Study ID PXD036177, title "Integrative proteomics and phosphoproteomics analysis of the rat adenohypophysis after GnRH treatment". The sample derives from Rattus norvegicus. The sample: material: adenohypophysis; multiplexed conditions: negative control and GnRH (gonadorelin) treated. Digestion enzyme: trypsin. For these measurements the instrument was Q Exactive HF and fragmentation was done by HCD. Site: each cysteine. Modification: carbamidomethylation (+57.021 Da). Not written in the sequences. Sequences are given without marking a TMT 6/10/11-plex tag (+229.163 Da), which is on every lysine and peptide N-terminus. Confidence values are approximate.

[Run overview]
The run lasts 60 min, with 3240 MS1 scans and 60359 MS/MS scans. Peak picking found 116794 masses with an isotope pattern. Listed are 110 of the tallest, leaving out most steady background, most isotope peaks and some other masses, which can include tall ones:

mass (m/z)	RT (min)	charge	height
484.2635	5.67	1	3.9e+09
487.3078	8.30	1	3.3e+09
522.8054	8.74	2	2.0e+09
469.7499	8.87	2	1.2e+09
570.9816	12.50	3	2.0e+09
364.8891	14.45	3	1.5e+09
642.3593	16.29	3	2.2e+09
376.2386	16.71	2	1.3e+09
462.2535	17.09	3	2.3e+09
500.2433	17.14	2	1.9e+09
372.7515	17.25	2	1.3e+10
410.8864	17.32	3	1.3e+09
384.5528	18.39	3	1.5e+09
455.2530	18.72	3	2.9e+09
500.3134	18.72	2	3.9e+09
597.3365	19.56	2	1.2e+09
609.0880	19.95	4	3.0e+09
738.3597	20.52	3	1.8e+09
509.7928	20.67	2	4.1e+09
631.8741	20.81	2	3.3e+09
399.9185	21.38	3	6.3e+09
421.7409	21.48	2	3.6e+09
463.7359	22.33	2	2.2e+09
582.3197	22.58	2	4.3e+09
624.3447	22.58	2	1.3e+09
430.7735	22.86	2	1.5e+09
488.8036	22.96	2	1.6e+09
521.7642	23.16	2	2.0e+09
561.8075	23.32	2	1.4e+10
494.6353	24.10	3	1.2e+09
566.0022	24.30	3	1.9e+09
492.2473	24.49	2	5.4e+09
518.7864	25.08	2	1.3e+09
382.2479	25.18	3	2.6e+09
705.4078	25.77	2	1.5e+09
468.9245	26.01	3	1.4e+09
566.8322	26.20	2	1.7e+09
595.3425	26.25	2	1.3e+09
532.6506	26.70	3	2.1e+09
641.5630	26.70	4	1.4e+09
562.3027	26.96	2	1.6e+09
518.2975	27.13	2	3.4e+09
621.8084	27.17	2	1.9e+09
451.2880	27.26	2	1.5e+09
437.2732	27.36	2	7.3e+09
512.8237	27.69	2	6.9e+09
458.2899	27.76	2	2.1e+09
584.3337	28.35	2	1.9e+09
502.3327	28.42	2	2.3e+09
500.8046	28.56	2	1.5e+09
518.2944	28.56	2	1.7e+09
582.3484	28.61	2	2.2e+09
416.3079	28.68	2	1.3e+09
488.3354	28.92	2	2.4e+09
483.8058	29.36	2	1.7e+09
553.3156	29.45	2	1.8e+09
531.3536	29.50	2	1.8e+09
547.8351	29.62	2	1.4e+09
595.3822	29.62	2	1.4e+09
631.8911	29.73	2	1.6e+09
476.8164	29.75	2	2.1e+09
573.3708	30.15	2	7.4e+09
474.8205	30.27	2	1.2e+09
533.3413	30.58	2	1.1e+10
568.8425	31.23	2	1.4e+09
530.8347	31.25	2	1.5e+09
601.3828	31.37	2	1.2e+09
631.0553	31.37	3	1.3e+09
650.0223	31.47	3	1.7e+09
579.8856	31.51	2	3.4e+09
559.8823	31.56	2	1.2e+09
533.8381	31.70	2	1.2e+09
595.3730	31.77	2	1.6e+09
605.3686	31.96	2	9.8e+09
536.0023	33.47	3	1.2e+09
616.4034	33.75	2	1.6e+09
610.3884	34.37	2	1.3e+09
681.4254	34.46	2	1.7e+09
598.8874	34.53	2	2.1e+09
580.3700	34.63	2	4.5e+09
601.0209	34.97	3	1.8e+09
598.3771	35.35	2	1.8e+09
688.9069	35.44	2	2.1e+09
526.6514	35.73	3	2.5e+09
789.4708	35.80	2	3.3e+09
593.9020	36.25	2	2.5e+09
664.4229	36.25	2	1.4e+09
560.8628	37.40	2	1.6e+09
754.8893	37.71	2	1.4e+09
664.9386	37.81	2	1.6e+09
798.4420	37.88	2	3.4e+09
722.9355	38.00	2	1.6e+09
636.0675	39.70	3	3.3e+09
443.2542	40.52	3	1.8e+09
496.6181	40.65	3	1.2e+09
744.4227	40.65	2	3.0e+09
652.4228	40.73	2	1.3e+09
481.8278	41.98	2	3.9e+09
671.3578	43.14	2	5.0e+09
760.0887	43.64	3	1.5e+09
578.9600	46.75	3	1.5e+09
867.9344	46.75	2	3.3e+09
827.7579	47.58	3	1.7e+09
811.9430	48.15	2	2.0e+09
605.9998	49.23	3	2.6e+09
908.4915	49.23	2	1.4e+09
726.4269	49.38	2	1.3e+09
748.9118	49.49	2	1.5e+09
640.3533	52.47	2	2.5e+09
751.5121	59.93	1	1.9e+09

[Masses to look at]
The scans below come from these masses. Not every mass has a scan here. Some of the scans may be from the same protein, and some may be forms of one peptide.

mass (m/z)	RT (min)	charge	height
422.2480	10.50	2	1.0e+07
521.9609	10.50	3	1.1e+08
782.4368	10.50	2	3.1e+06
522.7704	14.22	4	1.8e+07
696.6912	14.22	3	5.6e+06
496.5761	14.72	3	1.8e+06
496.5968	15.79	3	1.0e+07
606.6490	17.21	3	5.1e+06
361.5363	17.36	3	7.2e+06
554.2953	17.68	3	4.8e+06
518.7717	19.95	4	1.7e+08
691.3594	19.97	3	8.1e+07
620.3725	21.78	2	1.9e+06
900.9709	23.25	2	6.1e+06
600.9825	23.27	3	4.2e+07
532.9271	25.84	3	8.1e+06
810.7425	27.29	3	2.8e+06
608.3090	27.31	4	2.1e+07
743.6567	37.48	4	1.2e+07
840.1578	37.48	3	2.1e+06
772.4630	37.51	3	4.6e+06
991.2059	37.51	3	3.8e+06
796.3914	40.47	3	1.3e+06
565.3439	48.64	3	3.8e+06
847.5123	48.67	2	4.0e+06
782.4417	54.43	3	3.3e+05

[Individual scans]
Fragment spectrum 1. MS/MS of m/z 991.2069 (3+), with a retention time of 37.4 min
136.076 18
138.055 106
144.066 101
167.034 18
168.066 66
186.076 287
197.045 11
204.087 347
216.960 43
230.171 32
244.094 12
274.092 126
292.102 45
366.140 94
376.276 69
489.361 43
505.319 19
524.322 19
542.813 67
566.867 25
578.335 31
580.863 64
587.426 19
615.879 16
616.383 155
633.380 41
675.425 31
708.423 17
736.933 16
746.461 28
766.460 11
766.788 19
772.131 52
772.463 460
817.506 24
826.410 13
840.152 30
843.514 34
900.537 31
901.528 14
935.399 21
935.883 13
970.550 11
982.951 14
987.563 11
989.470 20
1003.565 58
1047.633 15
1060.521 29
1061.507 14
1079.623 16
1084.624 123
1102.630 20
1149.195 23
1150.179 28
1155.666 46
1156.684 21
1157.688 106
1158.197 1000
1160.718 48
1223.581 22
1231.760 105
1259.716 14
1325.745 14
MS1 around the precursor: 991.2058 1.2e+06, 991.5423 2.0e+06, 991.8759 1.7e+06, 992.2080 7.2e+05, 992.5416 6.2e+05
Possible sequences: {"KFQQGIAPS(+656.23)GPAGELK": "90%"}
Ions assigned: 1158.20 = Y0^2, 772.46 = Y0^3, 204.09 = HexNAc oxonium, 186.08 = HexNAc-H2O oxonium, 616.38 = b7^2, 274.09 = NeuAc-H2O oxonium, 1084.62 = y9, 138.06 = HexNAc fragment oxonium, 1231.76 = b7, 144.07 = HexNAc fragment oxonium, 366.14 = HexHexNAc oxonium, 376.28 = y1, 542.81 = y9^2, 168.07 = HexNAc-2H2O oxonium, 580.86 = b6^2, 1160.72 = b6, 1155.67 = y10, 292.10 = NeuAc oxonium, 489.36 = y2, 843.51 = y6, 230.17 = tag ion, 675.43 = y4, 578.34 = y10^2, 900.54 = y7, 840.15 = Y1^3, 746.46 = y5, 587.43 = b1, 524.32 = b5^2, 708.42 = b9^2, 736.93 = b10^2, 1047.63 = b5, 1259.72 = Y1^2, 1325.75 = y12, 987.56 = y8, 970.55 = b15^2

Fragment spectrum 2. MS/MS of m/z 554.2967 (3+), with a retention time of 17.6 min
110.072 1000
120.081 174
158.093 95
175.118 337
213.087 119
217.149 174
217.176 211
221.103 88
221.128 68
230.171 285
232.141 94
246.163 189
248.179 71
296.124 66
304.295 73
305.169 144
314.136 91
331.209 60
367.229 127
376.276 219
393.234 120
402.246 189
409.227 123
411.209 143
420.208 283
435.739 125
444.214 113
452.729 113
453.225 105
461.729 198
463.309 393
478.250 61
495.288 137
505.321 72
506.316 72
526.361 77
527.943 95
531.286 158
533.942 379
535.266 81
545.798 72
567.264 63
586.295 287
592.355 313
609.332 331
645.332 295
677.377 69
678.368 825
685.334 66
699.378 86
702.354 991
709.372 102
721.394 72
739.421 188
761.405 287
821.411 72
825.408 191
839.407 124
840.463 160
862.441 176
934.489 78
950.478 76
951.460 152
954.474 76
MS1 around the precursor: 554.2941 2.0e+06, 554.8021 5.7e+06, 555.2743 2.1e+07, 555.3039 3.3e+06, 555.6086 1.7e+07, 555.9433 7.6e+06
Possible sequences: {"HQNPDTFESK": "99%"}
Ions assigned: 110.07 = H immonium, 463.31 = y2, 609.33 = b3, 592.36 = y3, 230.17 = tag ion, 376.28 = y1, 461.73 = b6^2, 739.42 = y4, 120.08 = F immonium, 840.46 = y5, 305.17 = b3^2, 411.21 = b5^2, 495.29 = b2, 367.23 = b1, 452.73 = b6-H2O^2, 314.14 = int. PDT, 535.27 = b7^2, 821.41 = b5, 296.12 = int. PDT-H2O, 478.25 = y6^2

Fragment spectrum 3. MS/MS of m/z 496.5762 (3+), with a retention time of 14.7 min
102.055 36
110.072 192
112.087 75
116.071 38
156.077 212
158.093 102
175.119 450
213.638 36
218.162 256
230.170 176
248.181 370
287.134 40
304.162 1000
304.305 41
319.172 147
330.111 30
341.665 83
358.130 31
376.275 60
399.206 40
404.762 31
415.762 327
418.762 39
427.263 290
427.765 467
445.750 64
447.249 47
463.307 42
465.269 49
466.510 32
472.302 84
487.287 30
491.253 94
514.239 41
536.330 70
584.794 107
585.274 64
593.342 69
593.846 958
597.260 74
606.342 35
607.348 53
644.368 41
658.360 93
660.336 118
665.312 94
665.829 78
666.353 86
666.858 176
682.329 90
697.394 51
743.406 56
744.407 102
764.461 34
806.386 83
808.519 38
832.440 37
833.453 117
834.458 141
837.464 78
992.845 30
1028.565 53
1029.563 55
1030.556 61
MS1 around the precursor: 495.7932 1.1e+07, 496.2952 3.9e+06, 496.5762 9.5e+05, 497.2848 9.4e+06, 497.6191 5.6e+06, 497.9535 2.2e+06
Possible sequences: {"TCLSDPADHSR": "80%", "something unlisted": "20%"}
Ions assigned: 175.12 = y1, 110.07 = H immonium, 230.17 = tag ion, 158.09 = y1-NH3, 491.25 = b2, 665.31 = y6-NH3, 682.33 = y6, 806.39 = b5, 341.67 = y6^2, 112.09 = R-NH3 immonium, 585.27 = y5, 514.24 = y4, 399.21 = y3

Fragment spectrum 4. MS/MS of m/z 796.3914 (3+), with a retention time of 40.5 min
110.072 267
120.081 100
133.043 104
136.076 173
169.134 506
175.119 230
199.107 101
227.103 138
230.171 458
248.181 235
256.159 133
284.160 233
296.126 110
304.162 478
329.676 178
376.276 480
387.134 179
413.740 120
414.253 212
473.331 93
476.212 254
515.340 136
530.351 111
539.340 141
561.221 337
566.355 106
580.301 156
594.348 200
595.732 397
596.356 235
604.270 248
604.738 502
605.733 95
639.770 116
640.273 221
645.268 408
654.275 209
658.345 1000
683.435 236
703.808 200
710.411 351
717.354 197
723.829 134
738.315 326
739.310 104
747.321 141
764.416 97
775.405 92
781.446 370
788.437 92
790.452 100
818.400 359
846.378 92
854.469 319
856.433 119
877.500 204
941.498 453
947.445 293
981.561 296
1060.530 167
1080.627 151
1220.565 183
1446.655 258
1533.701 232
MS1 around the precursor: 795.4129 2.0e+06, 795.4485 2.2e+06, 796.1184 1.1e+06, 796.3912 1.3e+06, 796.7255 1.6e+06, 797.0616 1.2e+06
Possible sequences: {"FDGCHCDSVVSLANGYK": "99%"}
Ions assigned: 604.74 = b8^2, 376.28 = y1, 230.17 = tag ion, 645.27 = b9-H2O^2, 595.73 = b8-H2O^2, 781.45 = y5, 710.41 = y4, 561.22 = b7^2, 738.32 = b11-H2O^2, 981.56 = y7, 110.07 = H immonium, 596.36 = y3, 654.28 = b9^2, 877.50 = y6-NH3, 703.81 = b10^2, 136.08 = Y immonium, 1080.63 = y8, 539.34 = y2, 747.32 = b11^2, 133.04 = C(cam) immonium, 120.08 = F immonium, 764.42 = y5-NH3, 846.38 = b5
Further peaks fit a co-eluting peptide: PSPM(+15.99)PVSPECLETLQGDER [z=3] - 175.12 = y1, 304.16 = y2, 414.25 = b2, 476.21 = y4, 604.27 = y5, 658.35 = b4, 717.35 = y6, 818.40 = y7, 854.47 = b6, 941.50 = b7, 947.45 = y8, 1060.53 = y9, 1220.57 = y10, 1446.66 = y12

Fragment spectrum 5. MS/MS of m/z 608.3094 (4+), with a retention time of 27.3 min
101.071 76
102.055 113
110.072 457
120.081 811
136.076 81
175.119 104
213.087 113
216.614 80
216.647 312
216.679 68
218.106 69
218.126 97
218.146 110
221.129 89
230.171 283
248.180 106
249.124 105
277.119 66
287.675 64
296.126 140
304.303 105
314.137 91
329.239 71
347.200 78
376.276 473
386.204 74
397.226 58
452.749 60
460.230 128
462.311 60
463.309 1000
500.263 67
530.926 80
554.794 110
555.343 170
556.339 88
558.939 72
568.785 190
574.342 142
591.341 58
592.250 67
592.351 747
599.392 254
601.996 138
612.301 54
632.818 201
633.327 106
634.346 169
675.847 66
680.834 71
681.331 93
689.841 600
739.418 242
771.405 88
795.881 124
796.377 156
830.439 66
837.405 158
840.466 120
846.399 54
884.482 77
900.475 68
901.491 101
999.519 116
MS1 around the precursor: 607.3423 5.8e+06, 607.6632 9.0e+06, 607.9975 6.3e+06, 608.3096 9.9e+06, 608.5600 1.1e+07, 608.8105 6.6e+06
Compared with scan 2, the neutral mass is about 769.34 Da heavier. The peaks in common include scan 2's y1, y2, y3, y4 and y5. Shifted by that mass, divided by the ion's charge: scan 2's b3^2 to 689.84 (b9^2 here), b5^2 to 795.88 (b11^2 here), b6^2 to 846.40 (b12^2 here).
Possible sequences: {"QFEHLN(+0.98)HQNPDTFESK": "98%"}
Ions assigned: 463.31 = y2, 120.08 = F immonium, 592.35 = y3, 689.84 = b9^2, 376.28 = y1, 110.07 = H immonium, 230.17 = tag ion, 739.42 = y4, 632.82 = b8^2, 568.79 = b7^2, 634.35 = b3, 837.41 = b12-H2O^2, 796.38 = b11^2 M+1, 574.34 = y3-H2O, 296.13 = int. PDT-H2O, 460.23 = b9^3, 795.88 = b11^2, 840.47 = y5, 999.52 = b6, 213.09 = int. PD, 102.06 = E immonium, 249.12 = int. TF, 681.33 = b9-NH3^2, 314.14 = int. PDT, 221.13 = int. TF-CO, 771.41 = b4, 530.93 = b11^3, 884.48 = b5, 101.07 = Q immonium, 386.20 = b4^2, 680.83 = b9-H2O^2, 500.26 = b6^2, 277.12 = int. FE, 287.68 = y3-H2O^2, 846.40 = b12^2

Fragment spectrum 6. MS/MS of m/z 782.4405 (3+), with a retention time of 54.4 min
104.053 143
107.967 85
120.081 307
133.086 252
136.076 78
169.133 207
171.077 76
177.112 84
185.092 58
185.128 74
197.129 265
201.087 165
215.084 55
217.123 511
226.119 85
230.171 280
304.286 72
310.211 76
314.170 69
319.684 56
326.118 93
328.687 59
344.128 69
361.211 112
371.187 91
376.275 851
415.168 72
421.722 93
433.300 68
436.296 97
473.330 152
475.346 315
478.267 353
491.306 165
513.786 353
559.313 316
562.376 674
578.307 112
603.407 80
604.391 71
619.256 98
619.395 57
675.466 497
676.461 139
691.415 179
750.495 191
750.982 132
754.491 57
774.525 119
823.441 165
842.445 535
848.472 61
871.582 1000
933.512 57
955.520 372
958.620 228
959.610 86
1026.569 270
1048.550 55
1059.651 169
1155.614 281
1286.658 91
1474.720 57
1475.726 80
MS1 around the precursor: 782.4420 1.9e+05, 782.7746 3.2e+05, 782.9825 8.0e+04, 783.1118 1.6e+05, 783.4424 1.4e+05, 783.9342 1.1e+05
Possible sequences: {"MPTPWLAEMTSPVISVK": "99%"}
Ions assigned: 871.58 = y6, 376.28 = y1, 562.38 = y3, 842.45 = b5, 675.47 = y4, 955.52 = b6, 559.31 = b3, 475.35 = y2, 1155.61 = b8, 230.17 = tag ion, 1026.57 = b7, 197.13 = int. PV, 958.62 = y7, 169.13 = int. PV-CO, 1059.65 = y8, 201.09 = int. AE, 104.05 = M immonium, 774.53 = y5, 361.21 = b1, 436.30 = y6^2, 1286.66 = b9, 1475.73 = b11 M+1, 310.21 = int. PVI, 185.13 = int. LA, 314.17 = int. LAE, 185.09 = int. SP, 1474.72 = b11

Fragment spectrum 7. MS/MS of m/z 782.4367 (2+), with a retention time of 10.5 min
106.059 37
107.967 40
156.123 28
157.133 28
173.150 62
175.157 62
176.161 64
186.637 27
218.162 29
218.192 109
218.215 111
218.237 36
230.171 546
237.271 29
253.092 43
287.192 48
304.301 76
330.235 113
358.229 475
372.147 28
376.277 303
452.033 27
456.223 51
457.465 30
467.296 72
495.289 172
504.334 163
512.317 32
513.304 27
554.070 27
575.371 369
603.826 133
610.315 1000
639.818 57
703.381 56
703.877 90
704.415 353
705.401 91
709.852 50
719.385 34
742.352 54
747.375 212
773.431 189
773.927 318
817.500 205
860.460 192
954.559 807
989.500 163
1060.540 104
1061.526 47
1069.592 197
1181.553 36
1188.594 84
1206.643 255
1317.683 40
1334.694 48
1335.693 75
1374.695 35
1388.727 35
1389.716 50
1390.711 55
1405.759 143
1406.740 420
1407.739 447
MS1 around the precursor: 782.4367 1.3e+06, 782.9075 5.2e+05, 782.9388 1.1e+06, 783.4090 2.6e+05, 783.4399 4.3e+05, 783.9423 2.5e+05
Possible sequences: {"QHDHLEAQK": "99%"}
Ions assigned: 610.32 = b3, 954.56 = y6, 230.17 = tag ion, 358.23 = b1, 575.37 = y3, 704.42 = y4, 773.93 = prec-NH3^2, 376.28 = y1, 1206.64 = y8, 747.38 = b4, 817.50 = y5, 1069.59 = y7, 860.46 = b5, 773.43 = prec-H2O^2, 495.29 = b2, 989.50 = b6, 504.33 = y2, 603.83 = y8^2, 330.24 = a1, 1060.54 = b7, 1188.59 = b8, 467.30 = a2, 253.09 = int. HD

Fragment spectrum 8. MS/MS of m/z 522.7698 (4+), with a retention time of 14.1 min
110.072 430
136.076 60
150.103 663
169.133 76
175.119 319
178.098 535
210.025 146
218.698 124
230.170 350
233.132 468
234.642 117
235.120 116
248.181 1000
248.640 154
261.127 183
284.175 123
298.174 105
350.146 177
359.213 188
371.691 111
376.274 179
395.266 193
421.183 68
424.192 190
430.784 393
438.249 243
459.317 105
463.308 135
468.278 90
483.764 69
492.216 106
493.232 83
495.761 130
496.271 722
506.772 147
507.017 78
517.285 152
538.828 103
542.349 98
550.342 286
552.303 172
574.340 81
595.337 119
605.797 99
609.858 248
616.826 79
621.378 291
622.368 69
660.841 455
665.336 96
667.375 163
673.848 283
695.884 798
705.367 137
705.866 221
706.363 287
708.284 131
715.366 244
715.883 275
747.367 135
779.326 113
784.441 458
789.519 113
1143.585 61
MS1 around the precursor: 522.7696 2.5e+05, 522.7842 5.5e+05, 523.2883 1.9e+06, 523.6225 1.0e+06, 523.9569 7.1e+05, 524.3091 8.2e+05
Possible sequences: {"EHVM(+15.99)NEIDNNKDR": "99%"}
Ions assigned: 496.27 = b2, 110.07 = H immonium, 230.17 = tag ion, 175.12 = y1, 673.85 = y9^2, 715.37 = y10-CH4SO^2, 438.25 = y5^2, 359.21 = b1, 552.30 = y7^2, 248.64 = b2^2, 506.77 = prec-CH4SO^4, 747.37 = y10^2, 495.76 = y6^2, 595.34 = b3, 371.69 = b4^2, 298.17 = b3^2, 665.34 = y9-NH3^2, 468.28 = a2, 493.23 = b6^2, 616.83 = y8^2

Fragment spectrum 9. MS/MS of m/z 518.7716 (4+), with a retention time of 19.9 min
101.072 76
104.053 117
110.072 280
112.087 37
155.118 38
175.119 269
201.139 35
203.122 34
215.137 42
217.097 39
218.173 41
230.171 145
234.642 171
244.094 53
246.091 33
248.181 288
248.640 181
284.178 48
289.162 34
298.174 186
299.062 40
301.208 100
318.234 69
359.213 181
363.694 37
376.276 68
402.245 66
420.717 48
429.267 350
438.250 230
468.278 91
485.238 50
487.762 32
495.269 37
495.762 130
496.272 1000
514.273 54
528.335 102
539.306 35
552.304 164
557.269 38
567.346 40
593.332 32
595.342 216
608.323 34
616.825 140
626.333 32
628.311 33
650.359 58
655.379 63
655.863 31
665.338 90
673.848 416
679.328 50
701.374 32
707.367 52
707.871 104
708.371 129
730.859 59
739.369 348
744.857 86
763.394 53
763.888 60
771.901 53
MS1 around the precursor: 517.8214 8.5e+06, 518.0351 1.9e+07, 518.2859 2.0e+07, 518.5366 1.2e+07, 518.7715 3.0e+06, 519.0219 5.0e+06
Compared with scan 8, this peptide measures about 15.99 Da lighter. Recurring here: scan 8's b3, b3^2, y1, y5^2, y6^2, y7^2, y8^2 and y9^2. Moved by the same mass, divided by the ion's charge: scan 8's b4^2 to 363.69, b6^2 to 485.24, y10^2 to 739.37.
Possible sequences: {"EHVMNEIDNNKDR": "99%"}
Ions assigned: 496.27 = b2, 673.85 = y9^2, 739.37 = y10^2, 110.07 = H immonium, 175.12 = y1, 438.25 = y5^2, 595.34 = b3, 298.17 = b3^2, 359.21 = b1, 248.64 = b2^2, 552.30 = y7^2, 230.17 = tag ion, 616.83 = y8^2, 495.76 = y6^2, 708.37 = b4-H2O, 104.05 = M immonium, 468.28 = a2, 665.34 = y9-NH3^2, 730.86 = y10-NH3^2, 514.27 = prec-H2O^4, 244.09 = int. NE, 485.24 = b6^2, 420.72 = b5^2, 567.35 = a3, 363.69 = b4^2, 112.09 = R-NH3 immonium, 246.09 = int. MN, 701.37 = int. DNNK

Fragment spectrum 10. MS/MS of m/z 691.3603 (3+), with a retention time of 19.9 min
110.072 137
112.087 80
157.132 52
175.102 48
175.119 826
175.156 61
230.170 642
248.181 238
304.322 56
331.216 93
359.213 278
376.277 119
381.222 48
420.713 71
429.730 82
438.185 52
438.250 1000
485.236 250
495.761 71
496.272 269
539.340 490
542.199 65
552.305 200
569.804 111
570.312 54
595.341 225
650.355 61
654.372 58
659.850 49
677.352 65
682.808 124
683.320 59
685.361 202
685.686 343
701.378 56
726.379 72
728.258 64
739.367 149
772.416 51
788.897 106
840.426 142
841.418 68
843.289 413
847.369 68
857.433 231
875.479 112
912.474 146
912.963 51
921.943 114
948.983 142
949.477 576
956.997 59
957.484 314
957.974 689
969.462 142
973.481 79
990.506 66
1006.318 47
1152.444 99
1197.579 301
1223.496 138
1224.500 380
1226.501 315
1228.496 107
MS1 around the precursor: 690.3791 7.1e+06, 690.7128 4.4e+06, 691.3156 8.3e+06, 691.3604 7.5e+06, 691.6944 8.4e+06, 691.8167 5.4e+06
Same neutral mass as scan 9, at another charge and at about the same time. The peaks in common include that scan's b3, b5^2, b6^2, y1, y5^2, y6^2, y7^2 and y10^2.
Possible sequences: {"EHVMNEIDNNKDR": "99%"}
Ions assigned: 438.25 = y5^2, 175.12 = y1, 230.17 = tag ion, 949.48 = b12^2, 685.69 = prec-NH3^3, 1197.58 = b8, 359.21 = b1, 496.27 = b2, 485.24 = b6^2, 857.43 = y12^2, 595.34 = b3, 685.36 = prec-H2O^3, 552.31 = y7^2, 739.37 = y10^2, 969.46 = b6, 840.43 = b5, 110.07 = H immonium, 875.48 = y5, 788.90 = y11^2, 331.22 = a1, 429.73 = y5-NH3^2, 112.09 = R-NH3 immonium, 973.48 = y6-NH3, 726.38 = b4, 420.71 = b5^2, 495.76 = y6^2, 990.51 = y6, 701.38 = int. DNNK, 381.22 = y4^2

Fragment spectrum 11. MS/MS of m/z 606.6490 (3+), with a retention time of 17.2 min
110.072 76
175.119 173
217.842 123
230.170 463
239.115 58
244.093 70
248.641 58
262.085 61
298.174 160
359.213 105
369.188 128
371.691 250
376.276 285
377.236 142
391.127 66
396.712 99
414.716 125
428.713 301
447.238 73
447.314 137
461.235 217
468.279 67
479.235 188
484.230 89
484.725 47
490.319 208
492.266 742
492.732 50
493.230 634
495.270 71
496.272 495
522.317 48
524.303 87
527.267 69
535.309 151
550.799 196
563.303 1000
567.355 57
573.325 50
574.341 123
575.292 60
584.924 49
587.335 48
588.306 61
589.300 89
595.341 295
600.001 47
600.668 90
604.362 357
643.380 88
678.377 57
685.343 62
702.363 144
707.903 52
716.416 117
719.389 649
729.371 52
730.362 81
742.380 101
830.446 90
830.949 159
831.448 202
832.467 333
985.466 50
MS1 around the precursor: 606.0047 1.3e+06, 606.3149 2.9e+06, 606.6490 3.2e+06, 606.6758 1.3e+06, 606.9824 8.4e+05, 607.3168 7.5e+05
Possible sequences: {"EHVM(+15.99)NEIDNNK with an M+1 precursor": "99%"}
Ions assigned: 719.39 = y4, 493.23 = b6^2, 496.27 = b2, 230.17 = tag ion, 604.36 = y3, 832.47 = y5, 428.71 = b5^2, 595.34 = b3, 376.28 = y1, 371.69 = b4^2, 490.32 = y2, 298.17 = b3^2, 702.36 = y4-NH3, 359.21 = b1, 742.38 = b4, 484.23 = b6-H2O^2, 110.07 = H immonium, 244.09 = int. NE, 468.28 = a2, 391.13 = int. M(+15.99)NE, 262.09 = int. M(+15.99)N, 248.64 = b2^2, 678.38 = b4-CH4SO, 985.47 = b6, 587.34 = y3-NH3, 484.73 = b6-NH3^2

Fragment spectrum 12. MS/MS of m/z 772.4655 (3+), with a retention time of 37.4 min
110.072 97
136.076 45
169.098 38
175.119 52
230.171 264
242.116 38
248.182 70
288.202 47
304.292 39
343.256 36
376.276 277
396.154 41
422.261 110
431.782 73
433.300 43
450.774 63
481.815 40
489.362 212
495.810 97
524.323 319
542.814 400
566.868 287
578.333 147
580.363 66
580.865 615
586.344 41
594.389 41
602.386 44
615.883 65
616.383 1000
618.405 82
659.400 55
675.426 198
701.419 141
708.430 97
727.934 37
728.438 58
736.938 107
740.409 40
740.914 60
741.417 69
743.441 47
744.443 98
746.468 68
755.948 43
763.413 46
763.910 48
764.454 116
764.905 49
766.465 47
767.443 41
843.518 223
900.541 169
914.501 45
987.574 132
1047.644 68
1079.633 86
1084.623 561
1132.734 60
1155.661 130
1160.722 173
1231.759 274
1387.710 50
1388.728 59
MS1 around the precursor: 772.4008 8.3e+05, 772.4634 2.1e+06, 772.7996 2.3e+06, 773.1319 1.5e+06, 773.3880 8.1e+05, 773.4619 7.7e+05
Possible sequences: {"KFQQGIAPSGPAGELK": "99%"}
Ions assigned: 616.38 = b7^2, 580.87 = b6^2, 1084.62 = y9, 542.81 = y9^2, 524.32 = b5^2, 376.28 = y1, 1231.76 = b7, 230.17 = tag ion, 843.52 = y6, 489.36 = y2, 675.43 = y4, 1160.72 = b6, 900.54 = y7, 578.33 = y10^2, 987.57 = y8, 1155.66 = y10, 422.26 = y6^2, 736.94 = b10^2, 708.43 = b9^2, 495.81 = b4^2, 618.41 = y3, 431.78 = b3^2, 1047.64 = b5, 746.47 = y5, 450.77 = y7^2, 1132.73 = a6, 728.44 = b10-H2O^2 M+1, 766.47 = prec-H2O^3, 169.10 = int. AP, 242.12 = int. PSG, 727.93 = b10-H2O^2

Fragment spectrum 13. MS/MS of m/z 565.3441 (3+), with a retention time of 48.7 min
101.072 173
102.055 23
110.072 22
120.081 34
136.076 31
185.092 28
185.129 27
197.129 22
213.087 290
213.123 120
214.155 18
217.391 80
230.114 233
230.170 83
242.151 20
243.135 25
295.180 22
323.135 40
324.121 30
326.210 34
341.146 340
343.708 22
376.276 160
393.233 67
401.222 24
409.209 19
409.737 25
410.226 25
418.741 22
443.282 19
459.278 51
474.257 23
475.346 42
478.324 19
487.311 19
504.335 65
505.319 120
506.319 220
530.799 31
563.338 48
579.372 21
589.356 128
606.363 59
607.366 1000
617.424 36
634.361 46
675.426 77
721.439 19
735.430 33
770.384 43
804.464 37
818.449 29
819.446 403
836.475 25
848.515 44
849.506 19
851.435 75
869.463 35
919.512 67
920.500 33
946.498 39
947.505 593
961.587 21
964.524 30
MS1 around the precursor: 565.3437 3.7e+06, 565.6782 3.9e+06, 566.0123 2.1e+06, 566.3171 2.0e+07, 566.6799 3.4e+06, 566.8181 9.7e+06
Possible sequences: {"LDTYEILIQK": "85%", "IFTGSLLVEEK": "5%"}
Ions assigned for the first candidate: 101.07 = Q immonium, 376.28 = y1, 230.17 = tag ion, 851.44 = b5, 504.34 = y2, 617.42 = y3, 136.08 = Y immonium, 964.52 = b6, 102.06 = E immonium, 487.31 = y2-NH3

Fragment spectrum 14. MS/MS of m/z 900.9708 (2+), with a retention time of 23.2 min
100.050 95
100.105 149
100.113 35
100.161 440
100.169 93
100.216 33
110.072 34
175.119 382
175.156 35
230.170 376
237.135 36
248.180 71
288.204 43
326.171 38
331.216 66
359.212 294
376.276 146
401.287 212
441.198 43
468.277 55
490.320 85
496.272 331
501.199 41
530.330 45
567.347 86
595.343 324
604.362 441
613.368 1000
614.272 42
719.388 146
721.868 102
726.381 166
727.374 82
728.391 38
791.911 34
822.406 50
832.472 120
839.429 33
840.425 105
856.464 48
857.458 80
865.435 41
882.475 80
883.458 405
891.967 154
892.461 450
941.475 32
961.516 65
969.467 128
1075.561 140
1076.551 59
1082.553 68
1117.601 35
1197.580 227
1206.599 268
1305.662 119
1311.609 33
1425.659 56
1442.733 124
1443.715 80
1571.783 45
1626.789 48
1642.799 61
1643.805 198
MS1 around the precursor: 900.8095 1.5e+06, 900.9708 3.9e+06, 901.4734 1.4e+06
Compared with scan 9, this peptide measures about 271.13 Da lighter. Recurring here: scan 9's b1, b2 and b3.
Possible sequences: {"EHVMNEIDNNK": "99%"}
Ions assigned: 892.46 = prec-NH3^2, 604.36 = y3, 230.17 = tag ion, 496.27 = b2, 595.34 = b3, 359.21 = b1, 1206.60 = y8, 1197.58 = b8, 726.38 = b4, 891.97 = prec-H2O^2, 719.39 = y4, 376.28 = y1, 1075.56 = y7, 969.47 = b6, 1442.73 = y10, 832.47 = y5, 1305.66 = y9, 840.43 = b5, 721.87 = y10^2, 567.35 = a3, 490.32 = y2, 1082.55 = b7, 331.22 = a1, 961.52 = y6, 1425.66 = b10, 468.28 = a2, 822.41 = b5-H2O, 237.14 = int. HV, 110.07 = H immonium, 1311.61 = b9, 941.48 = a6

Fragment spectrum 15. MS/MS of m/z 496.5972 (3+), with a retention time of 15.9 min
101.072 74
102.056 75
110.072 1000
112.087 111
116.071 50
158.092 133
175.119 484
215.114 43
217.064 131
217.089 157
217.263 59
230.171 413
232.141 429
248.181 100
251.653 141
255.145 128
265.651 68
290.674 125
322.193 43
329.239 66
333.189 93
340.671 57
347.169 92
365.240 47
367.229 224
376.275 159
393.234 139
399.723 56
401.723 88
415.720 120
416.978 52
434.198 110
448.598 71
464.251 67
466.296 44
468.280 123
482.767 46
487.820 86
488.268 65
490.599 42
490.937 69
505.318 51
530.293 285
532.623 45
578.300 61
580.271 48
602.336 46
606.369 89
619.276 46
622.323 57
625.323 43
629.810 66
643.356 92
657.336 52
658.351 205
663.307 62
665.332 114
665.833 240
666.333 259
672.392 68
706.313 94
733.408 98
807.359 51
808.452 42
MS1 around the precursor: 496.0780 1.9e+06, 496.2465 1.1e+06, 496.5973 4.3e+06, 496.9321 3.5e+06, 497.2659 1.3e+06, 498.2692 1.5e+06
Possible sequences: {"VHNVEPVESAR and a sodium ion in place of a proton (+21.982 Da), position not fixed by the fragments": "90%"}
Ions assigned: 110.07 = H immonium, 175.12 = y1, 230.17 = tag ion, 658.35 = y6, 158.09 = y1-NH3, 290.67 = b3^2, 415.72 = b5^2, 112.09 = R-NH3 immonium, 333.19 = y3, 102.06 = E immonium, 490.94 = prec-H2O^3 M+1, 464.25 = b6^2, 329.24 = b1, 578.30 = b8^2, 657.34 = b10^2, 580.27 = y10^2, 466.30 = b2, 490.60 = prec-H2O^3

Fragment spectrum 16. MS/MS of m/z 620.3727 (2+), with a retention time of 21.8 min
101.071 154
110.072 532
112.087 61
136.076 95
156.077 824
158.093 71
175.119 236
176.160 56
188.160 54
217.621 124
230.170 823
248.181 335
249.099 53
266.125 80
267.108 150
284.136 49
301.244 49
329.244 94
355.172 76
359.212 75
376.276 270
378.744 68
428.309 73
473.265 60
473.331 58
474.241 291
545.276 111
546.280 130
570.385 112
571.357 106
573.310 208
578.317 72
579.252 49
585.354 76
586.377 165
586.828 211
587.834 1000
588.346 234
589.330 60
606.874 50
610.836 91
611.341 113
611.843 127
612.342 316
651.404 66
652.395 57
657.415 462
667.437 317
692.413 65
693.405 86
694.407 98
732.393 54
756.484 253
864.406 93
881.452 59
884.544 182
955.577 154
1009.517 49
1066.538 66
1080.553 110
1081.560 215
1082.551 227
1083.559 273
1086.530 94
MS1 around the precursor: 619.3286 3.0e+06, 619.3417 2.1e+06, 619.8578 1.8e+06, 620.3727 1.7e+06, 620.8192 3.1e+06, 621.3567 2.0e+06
Possible sequences: {"EDVPPPK": "90%"}
Ions assigned: 230.17 = tag ion, 667.44 = y4, 474.24 = b2, 376.28 = y1, 573.31 = b3, 570.39 = y3, 359.21 = b1, 473.33 = y2

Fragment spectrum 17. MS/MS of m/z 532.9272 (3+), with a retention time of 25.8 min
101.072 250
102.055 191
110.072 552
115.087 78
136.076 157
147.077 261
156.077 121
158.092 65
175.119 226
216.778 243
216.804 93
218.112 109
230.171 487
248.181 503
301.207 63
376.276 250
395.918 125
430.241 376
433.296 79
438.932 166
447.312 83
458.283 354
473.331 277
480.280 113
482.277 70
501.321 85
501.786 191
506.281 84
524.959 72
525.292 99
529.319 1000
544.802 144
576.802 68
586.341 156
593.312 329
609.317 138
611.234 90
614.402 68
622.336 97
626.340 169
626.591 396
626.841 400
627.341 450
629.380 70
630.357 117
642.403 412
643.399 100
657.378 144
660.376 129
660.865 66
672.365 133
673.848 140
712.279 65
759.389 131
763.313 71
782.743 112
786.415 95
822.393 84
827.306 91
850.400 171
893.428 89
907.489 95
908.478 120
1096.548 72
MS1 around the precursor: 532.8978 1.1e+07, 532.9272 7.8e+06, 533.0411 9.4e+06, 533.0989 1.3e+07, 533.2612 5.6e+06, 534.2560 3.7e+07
Possible sequences: {"LDALQDTGM(+15.99)NHH": "98%"}
Ions assigned: 529.32 = b3, 110.07 = H immonium, 230.17 = tag ion, 642.40 = b4, 458.28 = b2, 101.07 = Q immonium, 156.08 = y1, 827.31 = y7, 611.23 = y5, 501.32 = a3, 763.31 = y7-CH4SO, 712.28 = y6

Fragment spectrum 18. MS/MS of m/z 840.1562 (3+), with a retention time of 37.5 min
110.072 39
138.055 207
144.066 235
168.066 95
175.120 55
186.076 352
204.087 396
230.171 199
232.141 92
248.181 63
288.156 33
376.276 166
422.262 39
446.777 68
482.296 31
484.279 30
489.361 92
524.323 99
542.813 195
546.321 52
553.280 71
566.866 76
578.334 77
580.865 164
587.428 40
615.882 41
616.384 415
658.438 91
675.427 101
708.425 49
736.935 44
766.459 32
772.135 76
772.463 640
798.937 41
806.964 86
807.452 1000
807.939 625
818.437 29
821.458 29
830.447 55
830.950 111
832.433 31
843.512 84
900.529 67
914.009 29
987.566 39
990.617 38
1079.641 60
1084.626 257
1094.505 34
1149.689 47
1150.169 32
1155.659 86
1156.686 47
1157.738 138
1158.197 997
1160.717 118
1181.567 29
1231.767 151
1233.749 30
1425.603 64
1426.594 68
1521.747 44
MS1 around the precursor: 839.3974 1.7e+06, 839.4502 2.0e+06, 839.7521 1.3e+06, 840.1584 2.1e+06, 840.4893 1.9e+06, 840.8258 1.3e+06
Possible sequences: {"KFQQGIAPS(+203.08)GPAGELK": "90%"}
Ions assigned: 1158.20 = Y0^2, 772.46 = Y0^3, 616.38 = b7^2, 204.09 = HexNAc oxonium, 186.08 = HexNAc-H2O oxonium, 1084.63 = y9, 144.07 = HexNAc fragment oxonium, 138.06 = HexNAc fragment oxonium, 230.17 = tag ion, 542.81 = y9^2, 376.28 = y1, 580.87 = b6^2, 1231.77 = b7, 1160.72 = b6, 675.43 = y4, 524.32 = b5^2, 168.07 = HexNAc-2H2O oxonium, 489.36 = y2, 1155.66 = y10, 843.51 = y6, 578.33 = y10^2, 900.53 = y7, 708.43 = b9^2, 736.94 = b10^2, 587.43 = b1, 422.26 = y6^2, 987.57 = y8, 990.62 = b4, 914.01 = b14^2

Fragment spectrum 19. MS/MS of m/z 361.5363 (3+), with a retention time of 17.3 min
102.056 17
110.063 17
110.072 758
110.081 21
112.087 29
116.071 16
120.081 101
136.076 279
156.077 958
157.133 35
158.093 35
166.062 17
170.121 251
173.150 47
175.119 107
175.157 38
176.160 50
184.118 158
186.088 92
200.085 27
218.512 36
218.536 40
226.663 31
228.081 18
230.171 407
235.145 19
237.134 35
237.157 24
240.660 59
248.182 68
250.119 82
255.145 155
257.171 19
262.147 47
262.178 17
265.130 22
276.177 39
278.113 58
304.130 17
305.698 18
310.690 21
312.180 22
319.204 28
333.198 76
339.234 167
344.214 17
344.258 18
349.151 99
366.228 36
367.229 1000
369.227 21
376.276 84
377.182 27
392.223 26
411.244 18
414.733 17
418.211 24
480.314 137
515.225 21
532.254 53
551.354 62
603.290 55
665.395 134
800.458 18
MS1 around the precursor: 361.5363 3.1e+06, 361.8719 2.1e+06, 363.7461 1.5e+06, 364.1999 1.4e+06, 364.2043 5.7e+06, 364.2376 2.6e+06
Possible sequences: {"HLANYVH": "98%"}
Ions assigned: 367.23 = b1, 156.08 = y1, 110.07 = H immonium, 230.17 = tag ion, 136.08 = Y immonium, 339.23 = a1, 184.12 = b1^2, 255.15 = y2, 480.31 = b2, 665.40 = b4, 349.15 = int. ANY, 186.09 = int. AN, 250.12 = int. NY-CO, 333.20 = b4^2, 551.35 = b3, 240.66 = b2^2, 278.11 = int. NY, 603.29 = y5, 532.25 = y4, 276.18 = b3^2, 158.09 = int. AN-CO, 237.13 = y2-H2O, 377.18 = int. NYV, 418.21 = y3, 515.23 = y4-NH3, 414.73 = b5^2

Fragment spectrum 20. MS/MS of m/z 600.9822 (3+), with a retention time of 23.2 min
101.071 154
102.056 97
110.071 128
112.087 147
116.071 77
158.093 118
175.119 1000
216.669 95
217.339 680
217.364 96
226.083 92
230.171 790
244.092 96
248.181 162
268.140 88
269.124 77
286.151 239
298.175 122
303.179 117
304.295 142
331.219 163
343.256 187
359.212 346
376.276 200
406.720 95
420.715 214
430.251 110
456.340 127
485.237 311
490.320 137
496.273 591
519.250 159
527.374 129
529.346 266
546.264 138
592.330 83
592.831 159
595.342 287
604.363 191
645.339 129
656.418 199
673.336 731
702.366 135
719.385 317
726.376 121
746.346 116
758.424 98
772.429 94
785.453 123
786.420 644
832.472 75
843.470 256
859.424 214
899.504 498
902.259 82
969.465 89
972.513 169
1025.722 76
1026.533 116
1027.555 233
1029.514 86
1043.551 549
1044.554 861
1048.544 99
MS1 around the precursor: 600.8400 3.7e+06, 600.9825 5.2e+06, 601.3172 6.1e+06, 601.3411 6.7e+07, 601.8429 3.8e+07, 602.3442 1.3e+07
The same neutral mass as scan 14, at another charge and at about the same time. The peaks in common include scan 14's b3, b4, b6, y1, y2, y3, y4 and y5.
Possible sequences: {"EHVMNEIDNNK": "99%"}
Ions assigned: 230.17 = tag ion, 496.27 = b2, 359.21 = b1, 719.39 = y4, 485.24 = b6^2, 595.34 = b3, 420.72 = b5^2, 376.28 = y1, 604.36 = y3, 331.22 = a1, 490.32 = y2, 702.37 = y4-NH3, 110.07 = H immonium, 298.18 = b3^2, 726.38 = b4, 102.06 = E immonium, 969.47 = b6, 832.47 = y5
Further peaks fit a co-eluting peptide: EANEILQR [z=2] - 175.12 = y1, 303.18 = y2, 430.25 = b2, 529.35 = y4, 673.34 = b4, 772.43 = y6, 786.42 = b5, 843.47 = y7, 899.50 = b6

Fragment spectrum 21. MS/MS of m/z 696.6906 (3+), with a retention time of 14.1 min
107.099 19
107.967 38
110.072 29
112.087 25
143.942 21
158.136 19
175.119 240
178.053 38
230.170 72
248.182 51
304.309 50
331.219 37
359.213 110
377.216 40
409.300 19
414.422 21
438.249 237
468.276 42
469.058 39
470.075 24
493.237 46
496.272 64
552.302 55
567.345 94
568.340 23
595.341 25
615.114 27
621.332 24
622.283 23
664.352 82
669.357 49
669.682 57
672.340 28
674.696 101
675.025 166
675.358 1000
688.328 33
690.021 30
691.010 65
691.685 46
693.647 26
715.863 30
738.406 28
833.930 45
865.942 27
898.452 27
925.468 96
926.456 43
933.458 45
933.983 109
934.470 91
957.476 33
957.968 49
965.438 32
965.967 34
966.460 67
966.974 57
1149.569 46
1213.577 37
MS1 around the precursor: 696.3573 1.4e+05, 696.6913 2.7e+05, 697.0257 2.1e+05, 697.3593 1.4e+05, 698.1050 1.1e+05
Same neutral mass as scan 8, in a different charge state and at about the same time. Recurring here: that scan's b1, b2, b3, b6^2, y1, y5^2 and y7^2.
Possible sequences: {"EHVM(+15.99)NEIDNNKDR": "95%"}
Ions assigned: 675.36 = prec-CH4SO^3, 175.12 = y1, 438.25 = y5^2, 359.21 = b1, 567.35 = a3, 230.17 = tag ion, 691.01 = prec-NH3^3, 496.27 = b2, 552.30 = y7^2, 493.24 = b6^2, 1149.57 = b8-CH4SO, 468.28 = a2, 331.22 = a1, 1213.58 = b8, 957.48 = b12^2, 110.07 = H immonium, 595.34 = b3, 112.09 = R-NH3 immonium

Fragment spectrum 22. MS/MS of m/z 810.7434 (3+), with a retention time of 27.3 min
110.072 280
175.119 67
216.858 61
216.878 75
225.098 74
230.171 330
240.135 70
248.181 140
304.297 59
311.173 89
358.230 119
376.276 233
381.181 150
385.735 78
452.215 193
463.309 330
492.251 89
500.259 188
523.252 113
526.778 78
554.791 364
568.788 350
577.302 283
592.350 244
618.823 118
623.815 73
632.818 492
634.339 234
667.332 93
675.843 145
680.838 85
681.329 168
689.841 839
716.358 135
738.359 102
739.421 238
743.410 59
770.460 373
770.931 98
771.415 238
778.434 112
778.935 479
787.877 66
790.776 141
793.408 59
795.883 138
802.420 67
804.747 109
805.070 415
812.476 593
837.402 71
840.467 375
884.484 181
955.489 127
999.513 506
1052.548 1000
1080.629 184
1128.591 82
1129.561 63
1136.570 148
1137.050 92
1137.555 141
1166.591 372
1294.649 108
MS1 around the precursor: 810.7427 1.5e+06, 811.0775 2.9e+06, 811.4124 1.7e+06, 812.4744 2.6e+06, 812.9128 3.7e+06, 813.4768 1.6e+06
Same neutral mass as scan 5, in a different charge state and at about the same time. Recurring here: that scan's b8^2, b9^2, b11^2, y1, y2, y3, y4 and y5.
Possible sequences: {"QFEHLN(+0.98)HQNPDTFESK": "99%"}
Ions assigned: 1052.55 = y7, 689.84 = b9^2, 999.51 = b6, 632.82 = b8^2, 805.07 = prec-NH3^3, 840.47 = y5, 1166.59 = y8, 568.79 = b7^2, 230.17 = tag ion, 463.31 = y2, 110.07 = H immonium, 592.35 = y3, 739.42 = y4, 634.34 = b3, 376.28 = y1, 500.26 = b6^2, 884.48 = b5, 681.33 = b9-NH3^2, 1136.57 = b7, 795.88 = b11^2, 716.36 = y10^2, 955.49 = y6, 358.23 = b1, 804.75 = prec-H2O^3, 1294.65 = y9, 680.84 = b9-H2O^2, 526.78 = y7^2, 623.82 = b8-H2O^2, 837.40 = b12-H2O^2

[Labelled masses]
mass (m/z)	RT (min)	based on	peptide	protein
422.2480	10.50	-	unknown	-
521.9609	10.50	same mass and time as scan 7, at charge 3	QHDHLEAQK	Nucb2
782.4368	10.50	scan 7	QHDHLEAQK	Nucb2
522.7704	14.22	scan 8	EHVM(+15.99)NEIDNNKDR	Nucb2
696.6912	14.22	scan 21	EHVM(+15.99)NEIDNNKDR	Nucb2
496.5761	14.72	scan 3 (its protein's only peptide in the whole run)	TCLSDPADHSR (uncertain)	Zfyve9, if the peptide is right (rests on one peptide)
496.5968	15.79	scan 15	VHNVEPVESAR plus a sodium ion in place of a proton (+21.982 Da), site not determined	Nucb2
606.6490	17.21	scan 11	EHVM(+15.99)NEIDNNK with an M+1 precursor	Nucb2
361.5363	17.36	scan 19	HLANYVH	Gla
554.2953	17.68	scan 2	HQNPDTFESK	Nucb2
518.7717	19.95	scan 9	EHVMNEIDNNKDR	Nucb2
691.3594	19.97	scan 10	EHVMNEIDNNKDR	Nucb2
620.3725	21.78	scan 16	EDVPPPK	Cxadr
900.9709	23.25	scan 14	EHVMNEIDNNK	Nucb2
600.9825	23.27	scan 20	EHVMNEIDNNK	Nucb2
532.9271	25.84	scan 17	LDALQDTGM(+15.99)NHH	Nucb2
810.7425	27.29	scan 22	QFEHLN(+0.98)HQNPDTFESK	Nucb2
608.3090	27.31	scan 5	QFEHLN(+0.98)HQNPDTFESK	Nucb2
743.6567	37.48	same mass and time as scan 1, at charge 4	KFQQGIAPS(+656.23)GPAGELK	Nucb2
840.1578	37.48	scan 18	KFQQGIAPS(+203.08)GPAGELK	Nucb2
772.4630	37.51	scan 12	KFQQGIAPSGPAGELK	Nucb2
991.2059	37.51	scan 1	KFQQGIAPS(+656.23)GPAGELK	Nucb2
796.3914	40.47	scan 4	FDGCHCDSVVSLANGYK	Gla
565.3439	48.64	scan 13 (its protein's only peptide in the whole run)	LDTYEILIQK	Tfrc (rests on one peptide)
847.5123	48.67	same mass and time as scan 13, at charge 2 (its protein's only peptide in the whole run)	LDTYEILIQK	Tfrc (rests on one peptide)
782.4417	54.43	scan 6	MPTPWLAEMTSPVISVK	Cxadr

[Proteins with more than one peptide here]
- Scans 1, 2, 5, 7, 8, 9, 10, 11, 12, 14, 15, 17, 18, 20, 21 and 22: 8 peptides of Nucleobindin-2 (Nucb2, Q9JI85). These scans cover residues 34-44, 122-133, 138-153, 299-311, 378-386 and 400-415 of its 420 residues.
- Scans 4 and 19: 2 peptides of Alpha-galactosidase (Gla, A0ABK0LNX9). These scans cover residues 121-127 and 171-187 of its 423 residues.
- Scans 6 and 16: 2 peptides of Coxsackievirus and adenovirus receptor homolog (Cxadr, Q9R066). These scans cover residues 184-200 and 279-285 of its 365 residues.